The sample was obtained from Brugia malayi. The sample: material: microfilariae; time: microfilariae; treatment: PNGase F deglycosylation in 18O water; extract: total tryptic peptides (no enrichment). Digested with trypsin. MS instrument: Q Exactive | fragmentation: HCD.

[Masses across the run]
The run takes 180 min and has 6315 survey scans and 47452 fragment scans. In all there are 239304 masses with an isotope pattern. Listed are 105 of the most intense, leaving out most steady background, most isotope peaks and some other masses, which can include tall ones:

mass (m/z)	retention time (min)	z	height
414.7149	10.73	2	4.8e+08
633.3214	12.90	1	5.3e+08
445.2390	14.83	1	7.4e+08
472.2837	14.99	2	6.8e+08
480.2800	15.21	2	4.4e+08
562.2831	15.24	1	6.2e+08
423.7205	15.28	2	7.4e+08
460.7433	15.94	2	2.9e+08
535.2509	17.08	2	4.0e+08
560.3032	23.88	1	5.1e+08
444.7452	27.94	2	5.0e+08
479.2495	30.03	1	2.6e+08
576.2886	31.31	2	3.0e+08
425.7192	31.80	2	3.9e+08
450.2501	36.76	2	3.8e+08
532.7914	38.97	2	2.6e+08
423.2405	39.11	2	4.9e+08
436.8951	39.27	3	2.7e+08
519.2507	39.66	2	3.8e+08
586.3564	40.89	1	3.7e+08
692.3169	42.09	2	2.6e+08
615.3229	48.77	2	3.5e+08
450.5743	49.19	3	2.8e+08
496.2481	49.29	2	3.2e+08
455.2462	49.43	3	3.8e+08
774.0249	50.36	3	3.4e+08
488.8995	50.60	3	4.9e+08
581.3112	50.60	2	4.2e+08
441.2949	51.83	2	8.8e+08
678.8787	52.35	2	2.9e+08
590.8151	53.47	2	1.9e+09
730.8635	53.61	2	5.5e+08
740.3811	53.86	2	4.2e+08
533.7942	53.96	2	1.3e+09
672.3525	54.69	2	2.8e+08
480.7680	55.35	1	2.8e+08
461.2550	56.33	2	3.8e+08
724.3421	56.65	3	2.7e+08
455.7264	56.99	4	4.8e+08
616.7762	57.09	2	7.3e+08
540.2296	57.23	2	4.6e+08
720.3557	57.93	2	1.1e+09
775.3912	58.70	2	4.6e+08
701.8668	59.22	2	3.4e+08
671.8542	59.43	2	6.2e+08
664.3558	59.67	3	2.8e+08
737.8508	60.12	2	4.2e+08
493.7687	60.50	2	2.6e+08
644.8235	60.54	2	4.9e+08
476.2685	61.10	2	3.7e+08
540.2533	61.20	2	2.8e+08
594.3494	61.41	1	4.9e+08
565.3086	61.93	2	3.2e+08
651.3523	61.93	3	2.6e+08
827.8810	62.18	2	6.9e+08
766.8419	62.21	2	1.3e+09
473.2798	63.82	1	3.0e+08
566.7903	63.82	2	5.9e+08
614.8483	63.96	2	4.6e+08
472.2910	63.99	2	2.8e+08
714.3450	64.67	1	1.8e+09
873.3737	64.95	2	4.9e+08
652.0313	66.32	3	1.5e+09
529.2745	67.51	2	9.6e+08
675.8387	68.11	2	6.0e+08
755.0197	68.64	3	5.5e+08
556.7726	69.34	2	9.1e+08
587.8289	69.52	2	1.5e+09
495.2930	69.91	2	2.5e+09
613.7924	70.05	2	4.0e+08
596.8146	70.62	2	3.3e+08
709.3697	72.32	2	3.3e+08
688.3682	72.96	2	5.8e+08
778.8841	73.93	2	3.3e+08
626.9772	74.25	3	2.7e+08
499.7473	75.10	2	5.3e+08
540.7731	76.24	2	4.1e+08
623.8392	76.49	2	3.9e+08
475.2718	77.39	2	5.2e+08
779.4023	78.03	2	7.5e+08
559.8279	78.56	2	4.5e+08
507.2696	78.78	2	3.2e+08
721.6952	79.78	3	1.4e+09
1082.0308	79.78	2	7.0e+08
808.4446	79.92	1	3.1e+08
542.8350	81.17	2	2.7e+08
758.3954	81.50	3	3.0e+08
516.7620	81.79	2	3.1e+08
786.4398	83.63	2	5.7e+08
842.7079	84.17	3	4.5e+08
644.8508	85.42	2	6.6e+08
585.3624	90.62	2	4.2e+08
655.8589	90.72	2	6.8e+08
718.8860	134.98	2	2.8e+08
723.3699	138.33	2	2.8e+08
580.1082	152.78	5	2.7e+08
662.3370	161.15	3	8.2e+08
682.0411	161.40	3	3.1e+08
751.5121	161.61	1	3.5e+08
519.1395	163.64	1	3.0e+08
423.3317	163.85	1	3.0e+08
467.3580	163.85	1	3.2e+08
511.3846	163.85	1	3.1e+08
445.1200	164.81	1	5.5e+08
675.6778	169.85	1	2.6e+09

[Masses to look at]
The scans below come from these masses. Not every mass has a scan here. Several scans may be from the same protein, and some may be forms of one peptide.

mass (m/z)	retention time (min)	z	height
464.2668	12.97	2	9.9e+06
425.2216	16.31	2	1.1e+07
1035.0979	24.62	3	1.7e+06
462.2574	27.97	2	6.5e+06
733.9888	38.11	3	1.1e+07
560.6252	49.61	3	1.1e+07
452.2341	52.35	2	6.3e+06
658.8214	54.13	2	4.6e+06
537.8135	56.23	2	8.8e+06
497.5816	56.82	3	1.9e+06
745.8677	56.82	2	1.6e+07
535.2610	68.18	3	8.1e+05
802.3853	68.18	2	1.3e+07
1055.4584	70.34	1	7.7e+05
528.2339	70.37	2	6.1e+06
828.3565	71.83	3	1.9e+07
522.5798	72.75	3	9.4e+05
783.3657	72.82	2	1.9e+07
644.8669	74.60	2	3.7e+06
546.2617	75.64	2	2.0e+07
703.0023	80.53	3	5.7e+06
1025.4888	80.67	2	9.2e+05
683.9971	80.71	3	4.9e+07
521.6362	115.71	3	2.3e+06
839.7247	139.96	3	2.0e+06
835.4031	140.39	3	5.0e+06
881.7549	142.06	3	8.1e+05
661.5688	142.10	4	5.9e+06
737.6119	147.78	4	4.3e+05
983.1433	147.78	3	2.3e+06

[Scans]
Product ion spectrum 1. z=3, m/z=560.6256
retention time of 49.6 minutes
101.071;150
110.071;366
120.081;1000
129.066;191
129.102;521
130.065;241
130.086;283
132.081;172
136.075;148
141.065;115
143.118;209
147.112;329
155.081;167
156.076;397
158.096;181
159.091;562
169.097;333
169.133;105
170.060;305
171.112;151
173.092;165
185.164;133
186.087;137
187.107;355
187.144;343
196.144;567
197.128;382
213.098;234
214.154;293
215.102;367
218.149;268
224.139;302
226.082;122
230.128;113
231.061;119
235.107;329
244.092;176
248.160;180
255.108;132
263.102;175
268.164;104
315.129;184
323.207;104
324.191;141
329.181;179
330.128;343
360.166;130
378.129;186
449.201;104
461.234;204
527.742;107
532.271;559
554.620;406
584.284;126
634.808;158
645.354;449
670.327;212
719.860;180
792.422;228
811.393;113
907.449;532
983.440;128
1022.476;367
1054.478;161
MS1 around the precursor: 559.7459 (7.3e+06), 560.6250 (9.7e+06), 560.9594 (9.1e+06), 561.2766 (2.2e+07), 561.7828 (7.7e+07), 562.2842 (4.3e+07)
Call: QLVATLAGDDRYETK
Posterior probability: 99%
From: BMA-CCO-1 (bma-cox-5b, A0A0J9Y6K2)
Fragment annotation:
147.112	y1
248.160	y2
811.393	y6
983.440	y8
1054.478	y9
527.742	y9 2+
584.284	y10 2+
634.808	y11 2+
670.327	y12 2+
719.860	y13 2+
129.102	y1-H2O
130.086	y1-NH3
224.139	b2-H2O
323.207	b3-H2O
324.191	b3-NH3
101.071	a1
214.154	a2
554.620	p-H2O 3+
244.092	internal-AGD
136.075	imm Y

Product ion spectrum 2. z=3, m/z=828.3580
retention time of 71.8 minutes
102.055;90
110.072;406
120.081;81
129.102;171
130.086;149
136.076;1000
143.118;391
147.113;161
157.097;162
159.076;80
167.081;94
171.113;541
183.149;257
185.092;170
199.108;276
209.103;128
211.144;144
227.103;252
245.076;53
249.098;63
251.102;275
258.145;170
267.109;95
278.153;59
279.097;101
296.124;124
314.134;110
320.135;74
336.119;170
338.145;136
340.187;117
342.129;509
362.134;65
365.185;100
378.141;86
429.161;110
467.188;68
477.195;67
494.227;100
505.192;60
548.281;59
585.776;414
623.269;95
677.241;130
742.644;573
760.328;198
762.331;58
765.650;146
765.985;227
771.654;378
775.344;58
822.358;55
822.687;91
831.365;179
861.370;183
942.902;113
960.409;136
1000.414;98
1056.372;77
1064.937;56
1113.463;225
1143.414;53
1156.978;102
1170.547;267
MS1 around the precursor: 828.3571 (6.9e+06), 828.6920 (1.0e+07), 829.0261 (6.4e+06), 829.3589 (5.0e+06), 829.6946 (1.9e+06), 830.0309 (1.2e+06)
Call: VASPEDYGDYTDPLEAHEESMK
Posterior probability: 99%
From: BMA-CCO-1 (bma-cox-5b, A0A0J9Y6K2)
Fragment annotation:
147.113	y1
278.153	y2
365.185	y3
494.227	y4
623.269	y5
760.328	y6
831.365	y7
960.409	y8
1170.547	y10
585.776	y10 2+
775.344	y13 2+
861.370	y15 2+
942.902	y16 2+
1000.414	y17 2+
1064.937	y18 2+
1113.463	y19 2+
742.644	y19 3+
1156.978	y20 2+
771.654	y20 3+
171.113	b2
258.145	b3
762.331	b7
129.102	y1-H2O
130.086	y1-NH3
143.118	a2
822.358	p-H2O 3+
822.687	p-NH3 3+
157.097	internal-SP-CO
159.076	internal-AS
167.081	internal-SP-H2O
183.149	internal-PL-CO
185.092	internal-SP
199.108	internal-PE-CO
209.103	internal-AH
211.144	internal-PL
227.103	internal-PE
245.076	internal-ED
249.098	internal-HE-H2O
251.102	internal-DY-CO
267.109	internal-HE
279.097	internal-DY
296.124	internal-SPE-H2O
314.134	internal-SPE
320.135	internal-EAH-H2O
336.119	internal-DYG
338.145	internal-EAH
340.187	internal-PLE
342.129	internal-PED
429.161	internal-SPED
467.188	internal-EAHE
477.195	internal-YTDP
505.192	internal-PEDY
548.281	internal-PLEAH
677.241	internal-PEDYGD
102.055	imm E
110.072	imm H
136.076	imm Y

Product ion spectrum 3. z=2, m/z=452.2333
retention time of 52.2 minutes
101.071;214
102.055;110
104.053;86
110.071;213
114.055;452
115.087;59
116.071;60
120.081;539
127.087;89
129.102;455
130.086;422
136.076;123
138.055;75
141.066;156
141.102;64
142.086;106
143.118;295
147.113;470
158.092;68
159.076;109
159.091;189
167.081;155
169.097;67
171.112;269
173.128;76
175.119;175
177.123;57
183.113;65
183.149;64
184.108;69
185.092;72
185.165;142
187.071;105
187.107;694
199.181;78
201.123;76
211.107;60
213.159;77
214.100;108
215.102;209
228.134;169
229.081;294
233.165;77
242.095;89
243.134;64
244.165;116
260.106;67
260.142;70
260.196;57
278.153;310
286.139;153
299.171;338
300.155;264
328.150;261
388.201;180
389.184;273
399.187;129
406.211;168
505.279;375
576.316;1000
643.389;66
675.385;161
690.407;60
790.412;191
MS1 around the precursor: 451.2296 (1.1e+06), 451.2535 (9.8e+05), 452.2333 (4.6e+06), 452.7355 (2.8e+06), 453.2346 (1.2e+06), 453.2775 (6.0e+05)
Call: [Acetyl]-ADVAVQMK
Posterior probability: 99%
From: BMA-ICD-2, isoform b (bma-icd-2, A0A0J9XPL1)
Fragment annotation:
147.113	y1
278.153	y2
406.211	y3
505.279	y4
576.316	y5
675.385	y6
790.412	y7
114.055	b1
229.081	b2
328.150	b3
399.187	b4
129.102	y1-H2O
130.086	y1-NH3
260.142	y2-H2O
388.201	y3-H2O
389.184	y3-NH3
300.155	a3
143.118	internal-VA-CO
171.112	internal-VA
187.107	internal-DV-CO
215.102	internal-DV
228.134	internal-VQ
260.106	internal-QM
286.139	internal-DVA
299.171	internal-AVQ
101.071	imm Q
104.053	imm M

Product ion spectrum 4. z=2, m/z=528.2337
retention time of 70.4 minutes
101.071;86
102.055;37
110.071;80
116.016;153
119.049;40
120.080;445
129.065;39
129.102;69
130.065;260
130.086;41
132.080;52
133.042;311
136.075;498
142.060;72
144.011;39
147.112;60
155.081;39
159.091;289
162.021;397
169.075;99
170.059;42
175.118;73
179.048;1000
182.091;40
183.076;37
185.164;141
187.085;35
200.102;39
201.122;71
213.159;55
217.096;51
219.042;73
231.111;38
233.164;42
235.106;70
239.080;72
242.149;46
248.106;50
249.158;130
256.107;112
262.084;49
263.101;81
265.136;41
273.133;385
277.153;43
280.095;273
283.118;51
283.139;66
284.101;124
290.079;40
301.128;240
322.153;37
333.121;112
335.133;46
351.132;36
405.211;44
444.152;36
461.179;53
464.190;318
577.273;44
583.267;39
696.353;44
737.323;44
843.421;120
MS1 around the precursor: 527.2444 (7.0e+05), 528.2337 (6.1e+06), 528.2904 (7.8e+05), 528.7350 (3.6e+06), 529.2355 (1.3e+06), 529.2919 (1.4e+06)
Call: NWYIQATC[Carbamidomethyl]
Posterior probability: 99%
From: ADP-ribosylation factor (Bma-arf-1.2, A0A4E9F106)
Fragment annotation:
179.048	y1
280.095	y2
351.132	y3
301.128	b2
464.190	b3
577.273	b4
262.084	y2-H2O
333.121	y3-H2O
461.179	y4-H2O
737.323	y6-H2O
283.118	b2-H2O
284.101	b2-NH3
273.133	a2
200.102	internal-QA
242.149	internal-IQ
249.158	internal-YI-CO
277.153	internal-YI
405.211	internal-YIQ
101.071	imm Q
133.042	imm C(cam)
136.075	imm Y
159.091	imm W

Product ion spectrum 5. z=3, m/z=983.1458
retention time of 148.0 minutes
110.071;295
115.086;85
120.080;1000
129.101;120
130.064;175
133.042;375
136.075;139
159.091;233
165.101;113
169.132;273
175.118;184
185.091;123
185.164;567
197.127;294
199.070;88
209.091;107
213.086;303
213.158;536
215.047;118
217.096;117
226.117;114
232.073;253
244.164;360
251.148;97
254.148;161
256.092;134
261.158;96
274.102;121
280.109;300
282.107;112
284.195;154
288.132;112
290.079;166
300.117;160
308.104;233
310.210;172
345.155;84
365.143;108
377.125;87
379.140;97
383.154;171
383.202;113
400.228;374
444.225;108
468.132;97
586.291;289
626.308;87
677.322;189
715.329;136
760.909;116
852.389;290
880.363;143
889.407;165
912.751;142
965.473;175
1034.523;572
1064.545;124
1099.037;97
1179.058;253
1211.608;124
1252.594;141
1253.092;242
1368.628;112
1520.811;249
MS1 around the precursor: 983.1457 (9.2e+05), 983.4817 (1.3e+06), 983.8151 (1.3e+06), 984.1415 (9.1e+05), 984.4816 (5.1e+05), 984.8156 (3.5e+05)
Call: VLAC[Carbamidomethyl]FC[Carbamidomethyl]EPDSTFPVLFVLHEGEPQR
Posterior probability: 99%
From: BMA-CCO-1 (bma-cox-5b, A0A0J9Y6K2)
Fragment annotation:
175.118	y1
400.228	y3
586.291	y5
715.329	y6
852.389	y7
965.473	y8
1064.545	y9
1211.608	y10
1520.811	y13
760.909	y13 2+
1034.523	y18 2+
1099.037	y19 2+
1179.058	y20 2+
1252.594	y21 2+
213.158	b2
284.195	b3
444.225	b4
880.363	b7
383.202	y3-NH3
185.164	a2
169.132	internal-PV-CO
185.091	internal-PD-CO
197.127	internal-PV
213.086	internal-PD
226.117	internal-PQ
232.073	internal-AC[Carbamidomethyl]
251.148	internal-LH
261.158	internal-LF
280.109	internal-C[Carbamidomethyl]F-CO
282.107	internal-PDS-H2O
290.079	internal-C[Carbamidomethyl]E
300.117	internal-PDS
308.104	internal-C[Carbamidomethyl]F
310.210	internal-PVL
345.155	internal-LAC[Carbamidomethyl]
379.140	internal-AC[Carbamidomethyl]F
468.132	internal-C[Carbamidomethyl]FC[Carbamidomethyl]
110.071	imm H
120.080	imm F
133.042	imm C(cam)
1253.092	y21 2+ isotope

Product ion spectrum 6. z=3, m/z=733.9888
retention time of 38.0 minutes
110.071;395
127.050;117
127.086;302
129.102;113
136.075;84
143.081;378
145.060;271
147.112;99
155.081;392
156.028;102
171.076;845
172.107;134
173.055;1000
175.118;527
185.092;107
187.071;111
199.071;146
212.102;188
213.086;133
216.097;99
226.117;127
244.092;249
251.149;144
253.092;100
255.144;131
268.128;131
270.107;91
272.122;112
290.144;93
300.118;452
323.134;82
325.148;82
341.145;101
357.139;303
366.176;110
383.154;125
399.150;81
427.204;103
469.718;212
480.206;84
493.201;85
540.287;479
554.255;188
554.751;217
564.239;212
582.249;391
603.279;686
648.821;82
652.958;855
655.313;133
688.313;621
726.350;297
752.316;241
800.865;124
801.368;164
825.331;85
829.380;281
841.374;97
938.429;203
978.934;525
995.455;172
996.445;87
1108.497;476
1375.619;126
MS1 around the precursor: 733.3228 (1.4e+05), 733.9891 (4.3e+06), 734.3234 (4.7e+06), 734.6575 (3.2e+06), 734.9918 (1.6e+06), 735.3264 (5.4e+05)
Call: DGAP[Oxidation]GEGPGAP[Oxidation]GPP[Oxidation]GPDADLHDR
Posterior probability: 70%
From: BMA-COL-48 (bma-col-48, A0A0J9XPT7), if the peptide is right
Fragment annotation:
175.118	y1
290.144	y2
427.204	y3
540.287	y4
655.313	y5
726.350	y6
841.374	y7
938.429	y8
469.718	y8 2+
995.455	y9
1108.497	y10
554.751	y10 2+
603.279	y11 2+
1375.619	y13
688.313	y13 2+
800.865	y16 2+
829.380	y17 2+
978.934	y20 2+
652.958	y20 3+
173.055	b2
244.092	b3
357.139	b4
825.331	b10
145.060	a2
216.097	a3
127.086	internal-GP-CO
143.081	internal-P[Oxidation]G-CO
155.081	internal-GP
171.076	internal-P[Oxidation]G
185.092	internal-AP[Oxidation]
187.071	internal-GE
212.102	internal-GPG
213.086	internal-PD
226.117	internal-PGA
251.149	internal-LH
253.092	internal-HD
268.128	internal-P[Oxidation]GP
270.107	internal-GPD
300.118	internal-P[Oxidation]GE
325.148	internal-GPP[Oxidation]G
341.145	internal-GEGP
366.176	internal-DLH
383.154	internal-P[Oxidation]GPD
399.150	internal-PDAD
480.206	internal-PP[Oxidation]GPD
110.071	imm H
801.368	y16 2+ isotope

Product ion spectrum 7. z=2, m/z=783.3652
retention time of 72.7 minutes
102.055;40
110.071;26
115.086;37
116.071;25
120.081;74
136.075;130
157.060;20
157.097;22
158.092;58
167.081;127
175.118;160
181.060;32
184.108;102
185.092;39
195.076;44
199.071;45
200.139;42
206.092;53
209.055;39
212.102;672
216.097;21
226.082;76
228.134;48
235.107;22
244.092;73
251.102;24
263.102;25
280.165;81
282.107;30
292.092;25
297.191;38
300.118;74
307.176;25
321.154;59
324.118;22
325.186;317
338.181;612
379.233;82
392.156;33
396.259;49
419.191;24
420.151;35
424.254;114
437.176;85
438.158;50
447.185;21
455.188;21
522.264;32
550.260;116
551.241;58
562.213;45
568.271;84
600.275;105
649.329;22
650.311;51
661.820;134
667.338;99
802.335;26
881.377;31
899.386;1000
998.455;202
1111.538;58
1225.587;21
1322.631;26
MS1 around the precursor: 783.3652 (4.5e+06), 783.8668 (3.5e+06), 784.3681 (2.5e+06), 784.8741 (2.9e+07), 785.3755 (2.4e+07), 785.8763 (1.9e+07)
Call: ENPNLVPSDFDYR
Posterior probability: 99%
From: BMA-CCO-1 (bma-cox-5b, A0A0J9Y6K2)
Fragment annotation:
175.118	y1
338.181	y2
600.275	y4
802.335	y6
899.386	y7
998.455	y8
1111.538	y9
1225.587	y10
1322.631	y11
661.820	y11 2+
244.092	b2
455.188	b4
568.271	b5
667.338	b6
158.092	y1-NH3
321.154	y2-NH3
881.377	y7-H2O
226.082	b2-H2O
324.118	b3-NH3
437.176	b4-H2O
438.158	b4-NH3
550.260	b5-H2O
551.241	b5-NH3
649.329	b6-H2O
650.311	b6-NH3
102.055	a1
216.097	a2
157.097	internal-PS-CO
167.081	internal-PS-H2O
184.108	internal-NP-CO
185.092	internal-PS
200.139	internal-NL-CO
212.102	internal-NP
228.134	internal-NL
235.107	internal-DF-CO
263.102	internal-DF
282.107	internal-PSD-H2O
300.118	internal-PSD
325.186	internal-PNL
424.254	internal-PNLV
447.185	internal-PSDF
562.213	internal-PSDFD
120.081	imm F
136.075	imm Y

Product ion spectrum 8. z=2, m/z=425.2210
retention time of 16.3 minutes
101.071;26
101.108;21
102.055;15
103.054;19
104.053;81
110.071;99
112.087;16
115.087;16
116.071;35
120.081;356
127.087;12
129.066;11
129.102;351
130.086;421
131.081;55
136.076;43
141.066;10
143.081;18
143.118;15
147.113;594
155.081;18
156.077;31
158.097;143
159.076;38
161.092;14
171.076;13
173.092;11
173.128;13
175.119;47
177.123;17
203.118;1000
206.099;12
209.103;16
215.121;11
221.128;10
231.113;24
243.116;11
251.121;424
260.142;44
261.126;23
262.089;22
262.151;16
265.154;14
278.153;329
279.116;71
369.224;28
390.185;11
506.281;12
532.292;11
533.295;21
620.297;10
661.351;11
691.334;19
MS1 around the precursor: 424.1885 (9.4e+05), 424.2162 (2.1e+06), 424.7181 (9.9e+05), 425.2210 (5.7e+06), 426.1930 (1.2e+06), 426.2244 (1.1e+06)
Call: none found

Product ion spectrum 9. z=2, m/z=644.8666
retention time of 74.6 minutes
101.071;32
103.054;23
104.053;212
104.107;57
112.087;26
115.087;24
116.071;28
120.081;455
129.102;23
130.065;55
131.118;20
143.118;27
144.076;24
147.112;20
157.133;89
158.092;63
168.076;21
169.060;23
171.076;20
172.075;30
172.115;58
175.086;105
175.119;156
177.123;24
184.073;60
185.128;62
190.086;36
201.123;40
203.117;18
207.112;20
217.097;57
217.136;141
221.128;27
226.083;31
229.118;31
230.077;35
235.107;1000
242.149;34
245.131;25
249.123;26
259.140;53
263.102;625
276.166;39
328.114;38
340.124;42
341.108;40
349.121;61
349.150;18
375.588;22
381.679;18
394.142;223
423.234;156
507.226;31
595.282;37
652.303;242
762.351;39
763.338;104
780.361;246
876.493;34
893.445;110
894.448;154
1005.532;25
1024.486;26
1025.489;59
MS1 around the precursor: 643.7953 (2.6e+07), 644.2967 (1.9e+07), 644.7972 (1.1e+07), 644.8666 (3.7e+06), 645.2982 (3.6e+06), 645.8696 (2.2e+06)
Call: AIVEGFNLVQAK
Posterior probability: 90%
From: BMA-MRPL-12 (bma-mrpl-12, A0A0H5S2H4)
Fragment annotation:
147.112	y1
876.493	y8
1005.532	y9
185.128	b2
129.102	y1-H2O
201.123	y2-NH3
157.133	a2
101.071	imm Q
120.081	imm F
Further peaks fit a co-eluting peptide: DFMIQGGDFTR (2+), giving y1 175.119, b2 263.102, y2 276.166, b3 394.142, y3 423.234, b4 507.226, y5 595.282, y6 652.303, y7 780.361, y8 893.445, y9 1024.486

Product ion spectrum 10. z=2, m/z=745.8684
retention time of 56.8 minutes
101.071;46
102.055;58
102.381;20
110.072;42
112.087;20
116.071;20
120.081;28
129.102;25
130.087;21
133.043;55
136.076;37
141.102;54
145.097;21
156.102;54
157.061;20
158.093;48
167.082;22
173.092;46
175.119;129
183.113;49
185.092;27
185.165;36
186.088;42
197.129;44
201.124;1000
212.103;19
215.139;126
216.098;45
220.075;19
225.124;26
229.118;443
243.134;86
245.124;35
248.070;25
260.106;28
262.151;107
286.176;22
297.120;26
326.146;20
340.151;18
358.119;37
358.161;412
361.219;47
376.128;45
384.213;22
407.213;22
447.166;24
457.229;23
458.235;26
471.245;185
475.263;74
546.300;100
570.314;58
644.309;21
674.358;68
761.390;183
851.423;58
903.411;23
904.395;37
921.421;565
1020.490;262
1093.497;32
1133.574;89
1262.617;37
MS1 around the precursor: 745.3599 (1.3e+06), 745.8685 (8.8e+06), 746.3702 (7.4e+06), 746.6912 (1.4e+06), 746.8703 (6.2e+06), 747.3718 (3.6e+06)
Call: DIELVC[Carbamidomethyl]SQANVSR
Posterior probability: 99%
From: BMA-ICD-2, isoform b (bma-icd-2, A0A0J9XPL1)
Fragment annotation:
175.119	y1
262.151	y2
361.219	y3
475.263	y4
546.300	y5
674.358	y6
761.390	y7
921.421	y8
1020.490	y9
1133.574	y10
1262.617	y11
229.118	b2
358.161	b3
471.245	b4
570.314	b5
158.093	y1-NH3
245.124	y2-NH3
458.235	y4-NH3
903.411	y8-H2O
904.395	y8-NH3
340.151	b3-H2O
201.124	a2
186.088	internal-AN
215.139	internal-IE-CO
216.098	internal-SQ
220.075	internal-C[Carbamidomethyl]S-CO
225.124	internal-IE-H2O
243.134	internal-IE
248.070	internal-C[Carbamidomethyl]S
260.106	internal-VC[Carbamidomethyl]
358.119	internal-C[Carbamidomethyl]SQ-H2O
376.128	internal-C[Carbamidomethyl]SQ
447.166	internal-C[Carbamidomethyl]SQA
101.071	imm Q
102.055	imm E
112.087	imm R-NH3
133.043	imm C(cam)

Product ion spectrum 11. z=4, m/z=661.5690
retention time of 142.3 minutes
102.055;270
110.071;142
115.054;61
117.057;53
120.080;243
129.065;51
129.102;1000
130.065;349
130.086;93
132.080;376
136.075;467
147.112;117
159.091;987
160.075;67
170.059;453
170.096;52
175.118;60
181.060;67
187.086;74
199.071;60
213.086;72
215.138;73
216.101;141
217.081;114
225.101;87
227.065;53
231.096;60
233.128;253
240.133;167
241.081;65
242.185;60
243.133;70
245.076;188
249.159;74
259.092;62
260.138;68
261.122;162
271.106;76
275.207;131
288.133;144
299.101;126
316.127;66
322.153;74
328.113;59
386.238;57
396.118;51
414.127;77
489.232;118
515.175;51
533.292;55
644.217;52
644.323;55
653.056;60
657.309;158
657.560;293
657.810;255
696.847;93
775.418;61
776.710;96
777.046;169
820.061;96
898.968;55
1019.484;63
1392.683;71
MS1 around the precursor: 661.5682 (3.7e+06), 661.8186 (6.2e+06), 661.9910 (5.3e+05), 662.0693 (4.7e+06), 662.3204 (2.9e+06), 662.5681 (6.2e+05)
Call: WEDETWYLKPYLDEIEEEKK
Posterior probability: 90%
From: Cytochrome b-c1 complex subunit 7 (Bm496, A0A4E9F114)
Fragment annotation:
147.112	y1
275.207	y2
533.292	y4
775.418	y6
1019.484	y8
1392.683	y11
696.847	y11 2+
898.968	y14 2+
776.710	y18 3+
316.127	b2
129.102	y1-H2O
130.086	y1-NH3
386.238	y3-H2O
644.323	y5-H2O
288.133	a2
657.309	p-NH3 4+
489.232	internal-PYLD
102.055	imm E
136.075	imm Y
159.091	imm W
657.560	p-NH3 4+ isotope
657.810	p-NH3 4+ 2nd isotope
777.046	y18 3+ isotope

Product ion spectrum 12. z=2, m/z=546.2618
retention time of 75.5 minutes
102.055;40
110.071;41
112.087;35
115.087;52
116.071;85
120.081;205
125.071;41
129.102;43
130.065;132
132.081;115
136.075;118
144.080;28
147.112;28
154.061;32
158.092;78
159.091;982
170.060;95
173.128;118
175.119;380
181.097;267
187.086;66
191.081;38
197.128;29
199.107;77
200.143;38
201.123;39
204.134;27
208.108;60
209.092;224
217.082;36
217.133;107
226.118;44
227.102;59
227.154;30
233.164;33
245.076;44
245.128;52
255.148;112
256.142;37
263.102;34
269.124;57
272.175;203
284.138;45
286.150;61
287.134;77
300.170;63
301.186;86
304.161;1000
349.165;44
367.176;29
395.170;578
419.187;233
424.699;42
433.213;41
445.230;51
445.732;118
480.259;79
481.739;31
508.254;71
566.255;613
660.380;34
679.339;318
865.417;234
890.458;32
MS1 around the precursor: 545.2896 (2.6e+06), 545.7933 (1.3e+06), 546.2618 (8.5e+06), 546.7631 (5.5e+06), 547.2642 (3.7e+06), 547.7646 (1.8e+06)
Call: EPWLFDER
Posterior probability: 99%
From: Cytochrome b-c1 complex subunit 7 (Bm496, A0A4E9F114)
Fragment annotation:
175.119	y1
304.161	y2
419.187	y3
566.255	y4
679.339	y5
865.417	y6
433.213	y6 2+
481.739	y7 2+
227.102	b2
158.092	y1-NH3
286.150	y2-H2O
287.134	y2-NH3
424.699	y6-NH3 2+
209.092	b2-H2O
395.170	b3-H2O
508.254	b4-H2O
102.055	a1
199.107	a2
217.082	internal-DE-CO
245.076	internal-DE
256.142	internal-PW-CO
263.102	internal-FD
272.175	internal-WL-CO
284.138	internal-PW
300.170	internal-WL
112.087	imm R-NH3
120.081	imm F
159.091	imm W

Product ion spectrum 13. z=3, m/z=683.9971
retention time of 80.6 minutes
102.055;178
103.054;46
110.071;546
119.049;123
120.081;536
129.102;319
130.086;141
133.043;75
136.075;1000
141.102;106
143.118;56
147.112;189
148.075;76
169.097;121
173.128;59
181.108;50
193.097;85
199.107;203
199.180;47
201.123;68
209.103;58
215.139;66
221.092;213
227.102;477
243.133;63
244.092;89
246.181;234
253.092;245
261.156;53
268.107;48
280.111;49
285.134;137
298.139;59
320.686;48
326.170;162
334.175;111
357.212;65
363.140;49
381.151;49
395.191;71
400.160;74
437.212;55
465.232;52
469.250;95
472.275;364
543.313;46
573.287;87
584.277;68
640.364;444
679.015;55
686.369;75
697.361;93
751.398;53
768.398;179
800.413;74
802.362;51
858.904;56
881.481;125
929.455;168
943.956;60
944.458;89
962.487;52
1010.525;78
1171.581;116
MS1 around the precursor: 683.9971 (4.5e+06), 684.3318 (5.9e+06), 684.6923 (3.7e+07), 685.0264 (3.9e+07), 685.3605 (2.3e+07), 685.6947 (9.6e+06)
Call: YGLLFHDQC[Carbamidomethyl]FEPAPEVK
Posterior probability: 99%
From: Cytochrome b-c1 complex subunit 7 (Bm496, A0A4E9F114)
Fragment annotation:
147.112	y1
246.181	y2
472.275	y4
543.313	y5
640.364	y6
320.686	y6 2+
802.362	y13 2+
858.904	y14 2+
943.956	y16 2+
221.092	b2
334.175	b3
129.102	y1-H2O
130.086	y1-NH3
357.212	y3-H2O
751.398	y7-H2O
193.097	a2
141.102	internal-PA-CO
169.097	internal-PA
199.107	internal-EP-CO
227.102	internal-EP
244.092	internal-DQ
253.092	internal-HD
285.134	internal-FH
298.139	internal-EPA
326.170	internal-PEV
381.151	internal-HDQ
395.191	internal-EPAP
400.160	internal-FHD
102.055	imm E
110.071	imm H
120.081	imm F
133.043	imm C(cam)
136.075	imm Y
944.458	y16 2+ isotope
Further peaks fit a co-eluting peptide: KLESDINELEIALDHANK (3+), giving y2 261.156, y4 469.250, b5 573.287, y5 584.277, b6 686.369, y6 697.361, y7 768.398, b7 800.413, y8 881.481, b8 929.455, y9 1010.525, b10 1171.581

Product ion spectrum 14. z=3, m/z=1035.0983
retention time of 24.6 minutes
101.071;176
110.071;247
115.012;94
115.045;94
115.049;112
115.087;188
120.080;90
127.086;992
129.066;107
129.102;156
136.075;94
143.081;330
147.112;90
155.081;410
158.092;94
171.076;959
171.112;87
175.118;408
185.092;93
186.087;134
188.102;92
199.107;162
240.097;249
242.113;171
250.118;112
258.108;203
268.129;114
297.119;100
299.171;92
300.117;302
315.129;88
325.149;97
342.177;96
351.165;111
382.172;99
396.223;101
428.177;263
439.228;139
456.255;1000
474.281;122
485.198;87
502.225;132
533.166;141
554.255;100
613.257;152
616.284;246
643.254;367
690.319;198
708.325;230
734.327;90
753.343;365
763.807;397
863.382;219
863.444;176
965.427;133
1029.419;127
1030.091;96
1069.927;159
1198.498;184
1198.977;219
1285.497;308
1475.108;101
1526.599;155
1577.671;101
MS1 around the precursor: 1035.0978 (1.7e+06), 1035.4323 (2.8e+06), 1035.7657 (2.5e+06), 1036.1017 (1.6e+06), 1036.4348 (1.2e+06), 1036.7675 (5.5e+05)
Call: GPP[Oxidation]GPTGQP[Oxidation]GSP[Oxidation]GEQGQP[Oxidation]GAP[Oxidation]GSC[Carbamidomethyl]DHC[Carbamidomethyl]PP[Oxidation]AR
Posterior probability: 25%
Runners-up: GPP[Oxidation]GPTGQP[Oxidation]GSP[Oxidation]GEQGQP[Oxidation]GAP[Oxidation]GSC[Carbamidomethyl]DHC[Carbamidomethyl]P[Oxidation]PAR [10%]
The peaks do not settle the modification site.
From: BMA-COL-48 (bma-col-48, A0A0J9XPT7), if the peptide is right
Fragment annotation (top candidate):
175.118	y1
456.255	y4
616.284	y5
753.343	y6
1285.497	y11
643.254	y11 2+
1526.599	y14
763.807	y14 2+
1069.927	y20 2+
1475.108	y29 2+
155.081	b2
268.129	b3
325.149	b4
708.325	b8
965.427	b11
1577.671	b17
158.092	y1-NH3
342.177	y3-NH3
439.228	y4-NH3
250.118	b3-H2O
690.319	b8-H2O
127.086	a2
1029.419	p-NH3 3+
129.066	internal-GA
143.081	internal-P[Oxidation]G-CO
171.076	internal-P[Oxidation]G
171.112	internal-PT-CO
185.092	internal-AP[Oxidation]
186.087	internal-GQ
199.107	internal-PT
240.097	internal-EQ-H2O
242.113	internal-QP[Oxidation]
258.108	internal-EQ
297.119	internal-GEQ-H2O
300.117	internal-P[Oxidation]GE
315.129	internal-GEQ
428.177	internal-P[Oxidation]GEQ
485.198	internal-P[Oxidation]GEQG
533.166	internal-P[Oxidation]GSC[Carbamidomethyl]D
554.255	internal-P[Oxidation]GPTGQ
613.257	internal-P[Oxidation]GEQGQ
101.071	imm Q
110.071	imm H

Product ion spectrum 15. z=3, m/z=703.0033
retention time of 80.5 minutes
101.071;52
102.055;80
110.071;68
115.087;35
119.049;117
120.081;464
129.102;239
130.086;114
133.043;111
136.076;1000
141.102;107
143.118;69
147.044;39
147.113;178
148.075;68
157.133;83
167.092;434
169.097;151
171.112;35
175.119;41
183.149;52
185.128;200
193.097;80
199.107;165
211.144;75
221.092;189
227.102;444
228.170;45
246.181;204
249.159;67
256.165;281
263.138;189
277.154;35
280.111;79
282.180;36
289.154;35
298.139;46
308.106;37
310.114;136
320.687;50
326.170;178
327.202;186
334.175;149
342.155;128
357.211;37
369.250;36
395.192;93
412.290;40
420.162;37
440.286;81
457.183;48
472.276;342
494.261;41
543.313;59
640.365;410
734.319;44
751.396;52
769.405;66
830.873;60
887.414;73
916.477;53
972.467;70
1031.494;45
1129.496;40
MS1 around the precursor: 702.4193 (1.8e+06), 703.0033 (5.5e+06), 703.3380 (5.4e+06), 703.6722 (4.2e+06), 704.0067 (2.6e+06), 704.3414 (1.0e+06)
Relative to scan 13, the neutral mass is about 57.02 Da heavier. The peaks in common include scan 13's b2, b3, y1, y2, y4, y5, y6 and y6 2+. Shifted by that mass, divided by the ion's charge: scan 13's y13 2+ to 830.873, y14 2+ to 887.414, y16 2+ to 972.467.
Call: YGLLFH[Carbamidomethyl]DQC[Carbamidomethyl]FEPAPEVK
Posterior probability: 70%
From: Cytochrome b-c1 complex subunit 7 (Bm496, A0A4E9F114), if the peptide is right
Fragment annotation:
147.113	y1
246.181	y2
472.276	y4
543.313	y5
640.365	y6
320.687	y6 2+
769.405	y7
916.477	y8
830.873	y13 2+
887.414	y14 2+
972.467	y16 2+
221.092	b2
334.175	b3
1031.494	b8
734.319	b11 2+
129.102	y1-H2O
130.086	y1-NH3
228.170	y2-H2O
357.211	y3-H2O
751.396	y7-H2O
193.097	a2
141.102	internal-PA-CO
143.118	internal-GL-CO
169.097	internal-PA
171.112	internal-GL
199.107	internal-EP-CO
227.102	internal-EP
280.111	internal-C[Carbamidomethyl]F-CO
298.139	internal-EPA
308.106	internal-C[Carbamidomethyl]F
310.114	internal-H[Carbamidomethyl]D
326.170	internal-PEV
342.155	internal-FH[Carbamidomethyl]
395.192	internal-EPAP
457.183	internal-FH[Carbamidomethyl]D
494.261	internal-PAPEV
101.071	imm Q
102.055	imm E
110.071	imm H
120.081	imm F
133.043	imm C(cam)
136.076	imm Y

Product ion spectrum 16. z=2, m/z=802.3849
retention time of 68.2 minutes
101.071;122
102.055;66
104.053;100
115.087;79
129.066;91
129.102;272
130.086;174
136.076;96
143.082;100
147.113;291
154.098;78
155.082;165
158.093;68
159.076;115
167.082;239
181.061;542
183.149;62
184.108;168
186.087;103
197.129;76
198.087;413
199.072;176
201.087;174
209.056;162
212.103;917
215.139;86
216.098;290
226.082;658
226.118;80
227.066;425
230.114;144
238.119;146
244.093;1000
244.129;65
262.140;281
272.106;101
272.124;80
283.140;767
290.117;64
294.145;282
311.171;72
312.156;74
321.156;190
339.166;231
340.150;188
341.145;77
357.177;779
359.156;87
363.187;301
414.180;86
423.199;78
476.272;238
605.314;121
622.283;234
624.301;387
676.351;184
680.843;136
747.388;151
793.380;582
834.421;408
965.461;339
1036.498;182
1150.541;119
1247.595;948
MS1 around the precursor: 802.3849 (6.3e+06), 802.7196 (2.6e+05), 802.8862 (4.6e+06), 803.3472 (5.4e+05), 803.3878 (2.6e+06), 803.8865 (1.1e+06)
Call: QDLPNAMSAAELTDK
Posterior probability: 99%
From: a variant or close relative of ADP-ribosylation factor (Bma-arf-1.2, A0A4E9F106)
Fragment annotation:
147.113	y1
262.140	y2
363.187	y3
476.272	y4
605.314	y5
676.351	y6
747.388	y7
834.421	y8
965.461	y9
1036.498	y10
1150.541	y11
1247.595	y12
624.301	y12 2+
680.843	y13 2+
244.093	b2
357.177	b3
129.102	y1-H2O
130.086	y1-NH3
244.129	y2-H2O
226.082	b2-H2O
227.066	b2-NH3
339.166	b3-H2O
340.150	b3-NH3
622.283	b6-NH3
101.071	a1
216.098	a2
793.380	p-H2O 2+
115.087	internal-AA-CO
143.082	internal-AA
158.093	internal-NA-CO
159.076	internal-SA
184.108	internal-PN-CO
186.087	internal-NA
197.129	internal-LT-H2O
201.087	internal-AE
212.103	internal-PN
215.139	internal-LT
230.114	internal-SAA
272.106	internal-AMS-H2O
272.124	internal-AAE
283.140	internal-PNA
290.117	internal-AMS
359.156	internal-SAAE
414.180	internal-PNAM
102.055	imm E
104.053	imm M

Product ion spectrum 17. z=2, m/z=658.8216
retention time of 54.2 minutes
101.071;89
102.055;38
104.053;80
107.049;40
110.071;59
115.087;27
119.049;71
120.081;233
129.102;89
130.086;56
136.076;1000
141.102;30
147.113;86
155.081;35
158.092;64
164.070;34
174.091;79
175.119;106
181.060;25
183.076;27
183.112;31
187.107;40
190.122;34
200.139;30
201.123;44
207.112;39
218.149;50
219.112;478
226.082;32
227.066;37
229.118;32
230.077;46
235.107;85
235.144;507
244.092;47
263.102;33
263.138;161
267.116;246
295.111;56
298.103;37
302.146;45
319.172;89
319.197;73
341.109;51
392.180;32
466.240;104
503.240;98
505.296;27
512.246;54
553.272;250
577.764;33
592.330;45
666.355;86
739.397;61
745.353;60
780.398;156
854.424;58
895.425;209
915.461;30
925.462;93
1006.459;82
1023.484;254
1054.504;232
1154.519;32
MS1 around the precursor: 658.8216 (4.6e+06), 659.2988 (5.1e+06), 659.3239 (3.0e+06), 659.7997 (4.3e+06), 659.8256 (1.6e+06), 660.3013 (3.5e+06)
Call: YVEADFSSVTAK
Posterior probability: 99%
From: Leucine carboxyl methyltransferase 1 (bma-lcmt-1, A0A0K0J2U6)
Fragment annotation:
147.113	y1
218.149	y2
319.197	y3
505.296	y5
592.330	y6
739.397	y7
854.424	y8
925.462	y9
1054.504	y10
263.138	b2
392.180	b3
129.102	y1-H2O
130.086	y1-NH3
200.139	y2-H2O
201.123	y2-NH3
235.144	a2
187.107	internal-SV
207.112	internal-FS-CO
229.118	internal-VE
235.107	internal-FS
263.102	internal-DF
102.055	imm E
120.081	imm F
136.076	imm Y
Further peaks fit a co-eluting peptide: YMQDNLSFGSR (2+), giving y1 175.119, b2 295.111, y3 319.172, y4 466.240, y5 553.272, y6 666.355, y7 780.398, y8 895.425, y9 1023.484, y10 1154.519

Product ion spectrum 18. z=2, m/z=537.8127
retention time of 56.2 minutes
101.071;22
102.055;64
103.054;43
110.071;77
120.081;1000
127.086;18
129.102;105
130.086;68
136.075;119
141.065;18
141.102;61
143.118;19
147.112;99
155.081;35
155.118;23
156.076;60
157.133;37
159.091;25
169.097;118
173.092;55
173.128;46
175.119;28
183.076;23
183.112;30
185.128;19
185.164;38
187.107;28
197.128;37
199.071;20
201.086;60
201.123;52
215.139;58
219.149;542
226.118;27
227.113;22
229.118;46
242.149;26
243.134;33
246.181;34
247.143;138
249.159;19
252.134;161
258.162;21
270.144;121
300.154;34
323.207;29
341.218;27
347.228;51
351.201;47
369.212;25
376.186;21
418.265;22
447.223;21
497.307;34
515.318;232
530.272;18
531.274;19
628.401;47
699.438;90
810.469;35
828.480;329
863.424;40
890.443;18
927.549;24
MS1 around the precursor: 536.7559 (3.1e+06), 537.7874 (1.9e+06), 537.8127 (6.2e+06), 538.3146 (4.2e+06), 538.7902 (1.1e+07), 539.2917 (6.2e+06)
Call: FVEALPATVK
Posterior probability: 99%
From: BMA-MRPL-12 (bma-mrpl-12, A0A0H5S2H4)
Fragment annotation:
147.112	y1
246.181	y2
347.228	y3
418.265	y4
515.318	y5
258.162	y5 2+
628.401	y6
699.438	y7
828.480	y8
927.549	y9
247.143	b2
376.186	b3
447.223	b4
129.102	y1-H2O
130.086	y1-NH3
497.307	y5-H2O
249.159	y5-H2O 2+
341.218	y7-H2O 2+
810.469	y8-H2O
219.149	a2
141.102	internal-PA-CO
155.081	internal-AT-H2O
157.133	internal-AL-CO
169.097	internal-PA
173.092	internal-AT
173.128	internal-TV-CO
183.076	internal-EA-H2O
183.112	internal-TV-H2O
185.128	internal-AL
201.086	internal-EA
201.123	internal-TV
229.118	internal-VE
252.134	internal-PAT-H2O
270.144	internal-PAT
300.154	internal-VEA
369.212	internal-PATV
102.055	imm E
120.081	imm F

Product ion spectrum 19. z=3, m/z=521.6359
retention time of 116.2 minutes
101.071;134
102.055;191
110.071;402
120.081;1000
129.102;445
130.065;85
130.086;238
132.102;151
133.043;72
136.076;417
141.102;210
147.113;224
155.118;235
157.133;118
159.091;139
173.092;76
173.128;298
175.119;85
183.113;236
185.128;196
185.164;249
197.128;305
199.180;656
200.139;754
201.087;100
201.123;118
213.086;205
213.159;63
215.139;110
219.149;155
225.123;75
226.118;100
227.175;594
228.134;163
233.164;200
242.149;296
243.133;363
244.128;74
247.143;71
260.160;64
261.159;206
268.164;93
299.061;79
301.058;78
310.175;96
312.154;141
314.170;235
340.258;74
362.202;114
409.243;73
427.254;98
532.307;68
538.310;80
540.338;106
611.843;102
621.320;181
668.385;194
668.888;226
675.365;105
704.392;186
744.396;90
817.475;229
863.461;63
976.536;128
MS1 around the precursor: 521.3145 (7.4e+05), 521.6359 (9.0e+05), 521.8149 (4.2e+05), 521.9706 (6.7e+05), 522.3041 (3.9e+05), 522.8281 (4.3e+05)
Call: NILFVINKPDVYK
Posterior probability: 99%
From: BMA-ICD-2, isoform b (bma-icd-2, A0A0J9XPL1)
Fragment annotation:
147.113	y1
310.175	y2
409.243	y3
621.320	y5
863.461	y7
976.536	y8
538.310	y9 2+
611.843	y10 2+
668.385	y11 2+
228.134	b2
129.102	y1-H2O
130.086	y1-NH3
200.139	a2
312.154	internal-PDV
120.081	imm F
136.076	imm Y
668.888	y11 2+ isotope

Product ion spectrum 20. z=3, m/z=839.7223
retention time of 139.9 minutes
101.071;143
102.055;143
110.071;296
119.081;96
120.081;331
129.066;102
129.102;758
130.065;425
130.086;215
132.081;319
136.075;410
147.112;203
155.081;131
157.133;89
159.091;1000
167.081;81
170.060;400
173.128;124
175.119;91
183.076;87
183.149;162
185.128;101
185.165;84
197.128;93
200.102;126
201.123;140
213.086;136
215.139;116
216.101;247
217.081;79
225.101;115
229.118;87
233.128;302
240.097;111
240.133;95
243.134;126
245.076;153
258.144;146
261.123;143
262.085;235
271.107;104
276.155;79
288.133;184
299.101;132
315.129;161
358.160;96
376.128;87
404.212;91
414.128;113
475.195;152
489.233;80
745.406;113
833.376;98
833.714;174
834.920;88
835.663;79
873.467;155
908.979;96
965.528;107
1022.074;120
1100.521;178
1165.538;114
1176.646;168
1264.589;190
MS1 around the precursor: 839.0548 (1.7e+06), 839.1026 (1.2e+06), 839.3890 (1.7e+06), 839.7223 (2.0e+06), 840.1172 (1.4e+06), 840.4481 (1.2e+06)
Call: WEDETWYLKPYLDEIEEEK selected as M+2
Posterior probability: 90%
From: Cytochrome b-c1 complex subunit 7 (Bm496, A0A4E9F114)
Fragment annotation:
147.112	y1
276.155	y2
1264.589	y10
834.920	y13 2+
1100.521	y17 2+
129.102	y1-H2O
130.086	y1-NH3
258.144	y2-H2O
288.133	a2
833.376	p-NH3 3+
358.160	internal-LDE
489.233	internal-PYLD
102.055	imm E
136.075	imm Y
159.091	imm W
833.714	p-NH3 3+ isotope

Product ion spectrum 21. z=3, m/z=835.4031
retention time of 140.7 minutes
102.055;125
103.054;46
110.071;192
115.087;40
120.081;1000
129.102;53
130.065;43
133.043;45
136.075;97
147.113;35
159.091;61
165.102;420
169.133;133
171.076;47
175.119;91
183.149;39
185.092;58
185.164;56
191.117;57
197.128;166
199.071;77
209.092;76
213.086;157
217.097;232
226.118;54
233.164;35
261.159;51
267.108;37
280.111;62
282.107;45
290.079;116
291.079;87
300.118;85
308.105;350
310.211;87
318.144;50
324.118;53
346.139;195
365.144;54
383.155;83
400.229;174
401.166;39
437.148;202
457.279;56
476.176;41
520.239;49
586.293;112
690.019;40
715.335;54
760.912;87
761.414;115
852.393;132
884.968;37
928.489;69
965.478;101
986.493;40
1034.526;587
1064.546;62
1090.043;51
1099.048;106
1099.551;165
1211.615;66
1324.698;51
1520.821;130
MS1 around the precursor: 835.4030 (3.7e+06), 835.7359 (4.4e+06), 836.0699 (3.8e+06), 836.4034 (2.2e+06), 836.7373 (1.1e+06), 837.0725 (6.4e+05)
Against scan 5, the neutral mass is about 443.23 Da lighter. Recurring here: that scan's y7, y8, y9, y10, y13, y13 2+, y18 2+ and y19 2+.
Call: FC[Carbamidomethyl]EPDSTFPVLFVLHEGEPQR
Posterior probability: 99%
From: BMA-CCO-1 (bma-cox-5b, A0A0J9Y6K2)
Fragment annotation:
175.119	y1
400.229	y3
586.293	y5
715.335	y6
852.393	y7
965.478	y8
1064.546	y9
1211.615	y10
1324.698	y11
1520.821	y13
760.912	y13 2+
884.968	y15 2+
928.489	y16 2+
1034.526	y18 2+
690.019	y18 3+
1099.048	y19 2+
308.105	b2
437.148	b3
1090.043	y19-H2O 2+
280.111	a2
169.133	internal-PV-CO
185.092	internal-PD-CO
197.128	internal-PV
213.086	internal-PD
226.118	internal-PQ
233.164	internal-LF-CO
261.159	internal-LF
267.108	internal-HE
282.107	internal-PDS-H2O
290.079	internal-C[Carbamidomethyl]E
300.118	internal-PDS
310.211	internal-PVL
401.166	internal-PDST
457.279	internal-FPVL
102.055	imm E
110.071	imm H
120.081	imm F
133.043	imm C(cam)
761.414	y13 2+ isotope
1099.551	y19 2+ isotope

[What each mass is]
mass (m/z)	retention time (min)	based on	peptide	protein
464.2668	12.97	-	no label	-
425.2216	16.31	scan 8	no label	-
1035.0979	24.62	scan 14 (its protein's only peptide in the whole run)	GPP[Oxidation]GPTGQP[Oxidation]GSP[Oxidation]GEQGQP[Oxidation]GAP[Oxidation]GSC[Carbamidomethyl]DHC[Carbamidomethyl]PP[Oxidation]AR (only a guess)	bma-col-48, if the peptide is right (rests on one peptide)
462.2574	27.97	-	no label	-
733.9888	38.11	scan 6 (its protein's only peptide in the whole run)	DGAP[Oxidation]GEGPGAP[Oxidation]GPP[Oxidation]GPDADLHDR (uncertain)	bma-col-48, if the peptide is right (rests on one peptide)
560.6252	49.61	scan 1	QLVATLAGDDRYETK	bma-cox-5b
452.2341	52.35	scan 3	[Acetyl]-ADVAVQMK	bma-icd-2
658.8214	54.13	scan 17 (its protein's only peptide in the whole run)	YVEADFSSVTAK	bma-lcmt-1 (rests on one peptide)
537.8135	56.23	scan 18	FVEALPATVK	bma-mrpl-12
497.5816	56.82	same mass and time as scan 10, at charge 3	DIELVC[Carbamidomethyl]SQANVSR	bma-icd-2
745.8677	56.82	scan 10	DIELVC[Carbamidomethyl]SQANVSR	bma-icd-2
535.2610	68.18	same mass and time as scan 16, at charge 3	QDLPNAMSAAELTDK	a variant or close relative of Bma-arf-1.2
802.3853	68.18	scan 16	QDLPNAMSAAELTDK	a variant or close relative of Bma-arf-1.2
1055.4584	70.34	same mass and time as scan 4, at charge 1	NWYIQATC[Carbamidomethyl]	Bma-arf-1.2
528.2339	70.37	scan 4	NWYIQATC[Carbamidomethyl]	Bma-arf-1.2
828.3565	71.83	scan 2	VASPEDYGDYTDPLEAHEESMK	bma-cox-5b
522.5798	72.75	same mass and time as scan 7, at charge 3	ENPNLVPSDFDYR	bma-cox-5b
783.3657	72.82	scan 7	ENPNLVPSDFDYR	bma-cox-5b
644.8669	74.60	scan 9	AIVEGFNLVQAK	bma-mrpl-12
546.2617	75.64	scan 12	EPWLFDER	Bm496
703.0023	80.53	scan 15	YGLLFH[Carbamidomethyl]DQC[Carbamidomethyl]FEPAPEVK (uncertain)	Bm496, if the peptide is right
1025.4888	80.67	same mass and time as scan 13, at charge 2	YGLLFHDQC[Carbamidomethyl]FEPAPEVK	Bm496
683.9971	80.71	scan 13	YGLLFHDQC[Carbamidomethyl]FEPAPEVK	Bm496
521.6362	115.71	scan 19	NILFVINKPDVYK	bma-icd-2
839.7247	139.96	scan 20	WEDETWYLKPYLDEIEEEK selected as M+2	Bm496
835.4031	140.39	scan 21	FC[Carbamidomethyl]EPDSTFPVLFVLHEGEPQR	bma-cox-5b
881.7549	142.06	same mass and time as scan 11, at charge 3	WEDETWYLKPYLDEIEEEKK	Bm496
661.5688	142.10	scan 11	WEDETWYLKPYLDEIEEEKK	Bm496
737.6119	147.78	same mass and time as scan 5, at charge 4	VLAC[Carbamidomethyl]FC[Carbamidomethyl]EPDSTFPVLFVLHEGEPQR	bma-cox-5b
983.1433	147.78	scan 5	VLAC[Carbamidomethyl]FC[Carbamidomethyl]EPDSTFPVLFVLHEGEPQR	bma-cox-5b

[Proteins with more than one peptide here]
- Scans 1, 2, 5, 7 and 21: 5 peptides of BMA-CCO-1 (bma-cox-5b, A0A0J9Y6K2). These scans cover residues 34-55, 58-72 and 83-120 of its 138 residues.
- Scans 3, 10 and 19: 3 peptides of BMA-ICD-2, isoform b (bma-icd-2, A0A0J9XPL1). These scans cover residues 2-9, 107-119 and 189-201 of its 224 residues.
- Scans 4 and 16: 2 peptides of ADP-ribosylation factor (Bma-arf-1.2, A0A4E9F106) or of its close relatives.
- Scans 9 and 18: 2 peptides of BMA-MRPL-12 (bma-mrpl-12, A0A0H5S2H4). These scans cover residues 215-226 and 228-237 of its 262 residues.
- Scans 11, 12, 13 and 20: 4 peptides of Cytochrome b-c1 complex subunit 7 (Bm496, A0A4E9F114). These scans cover residues 57-73, 83-90 and 115-134 of its 152 residues. Scan 15 may belong here too.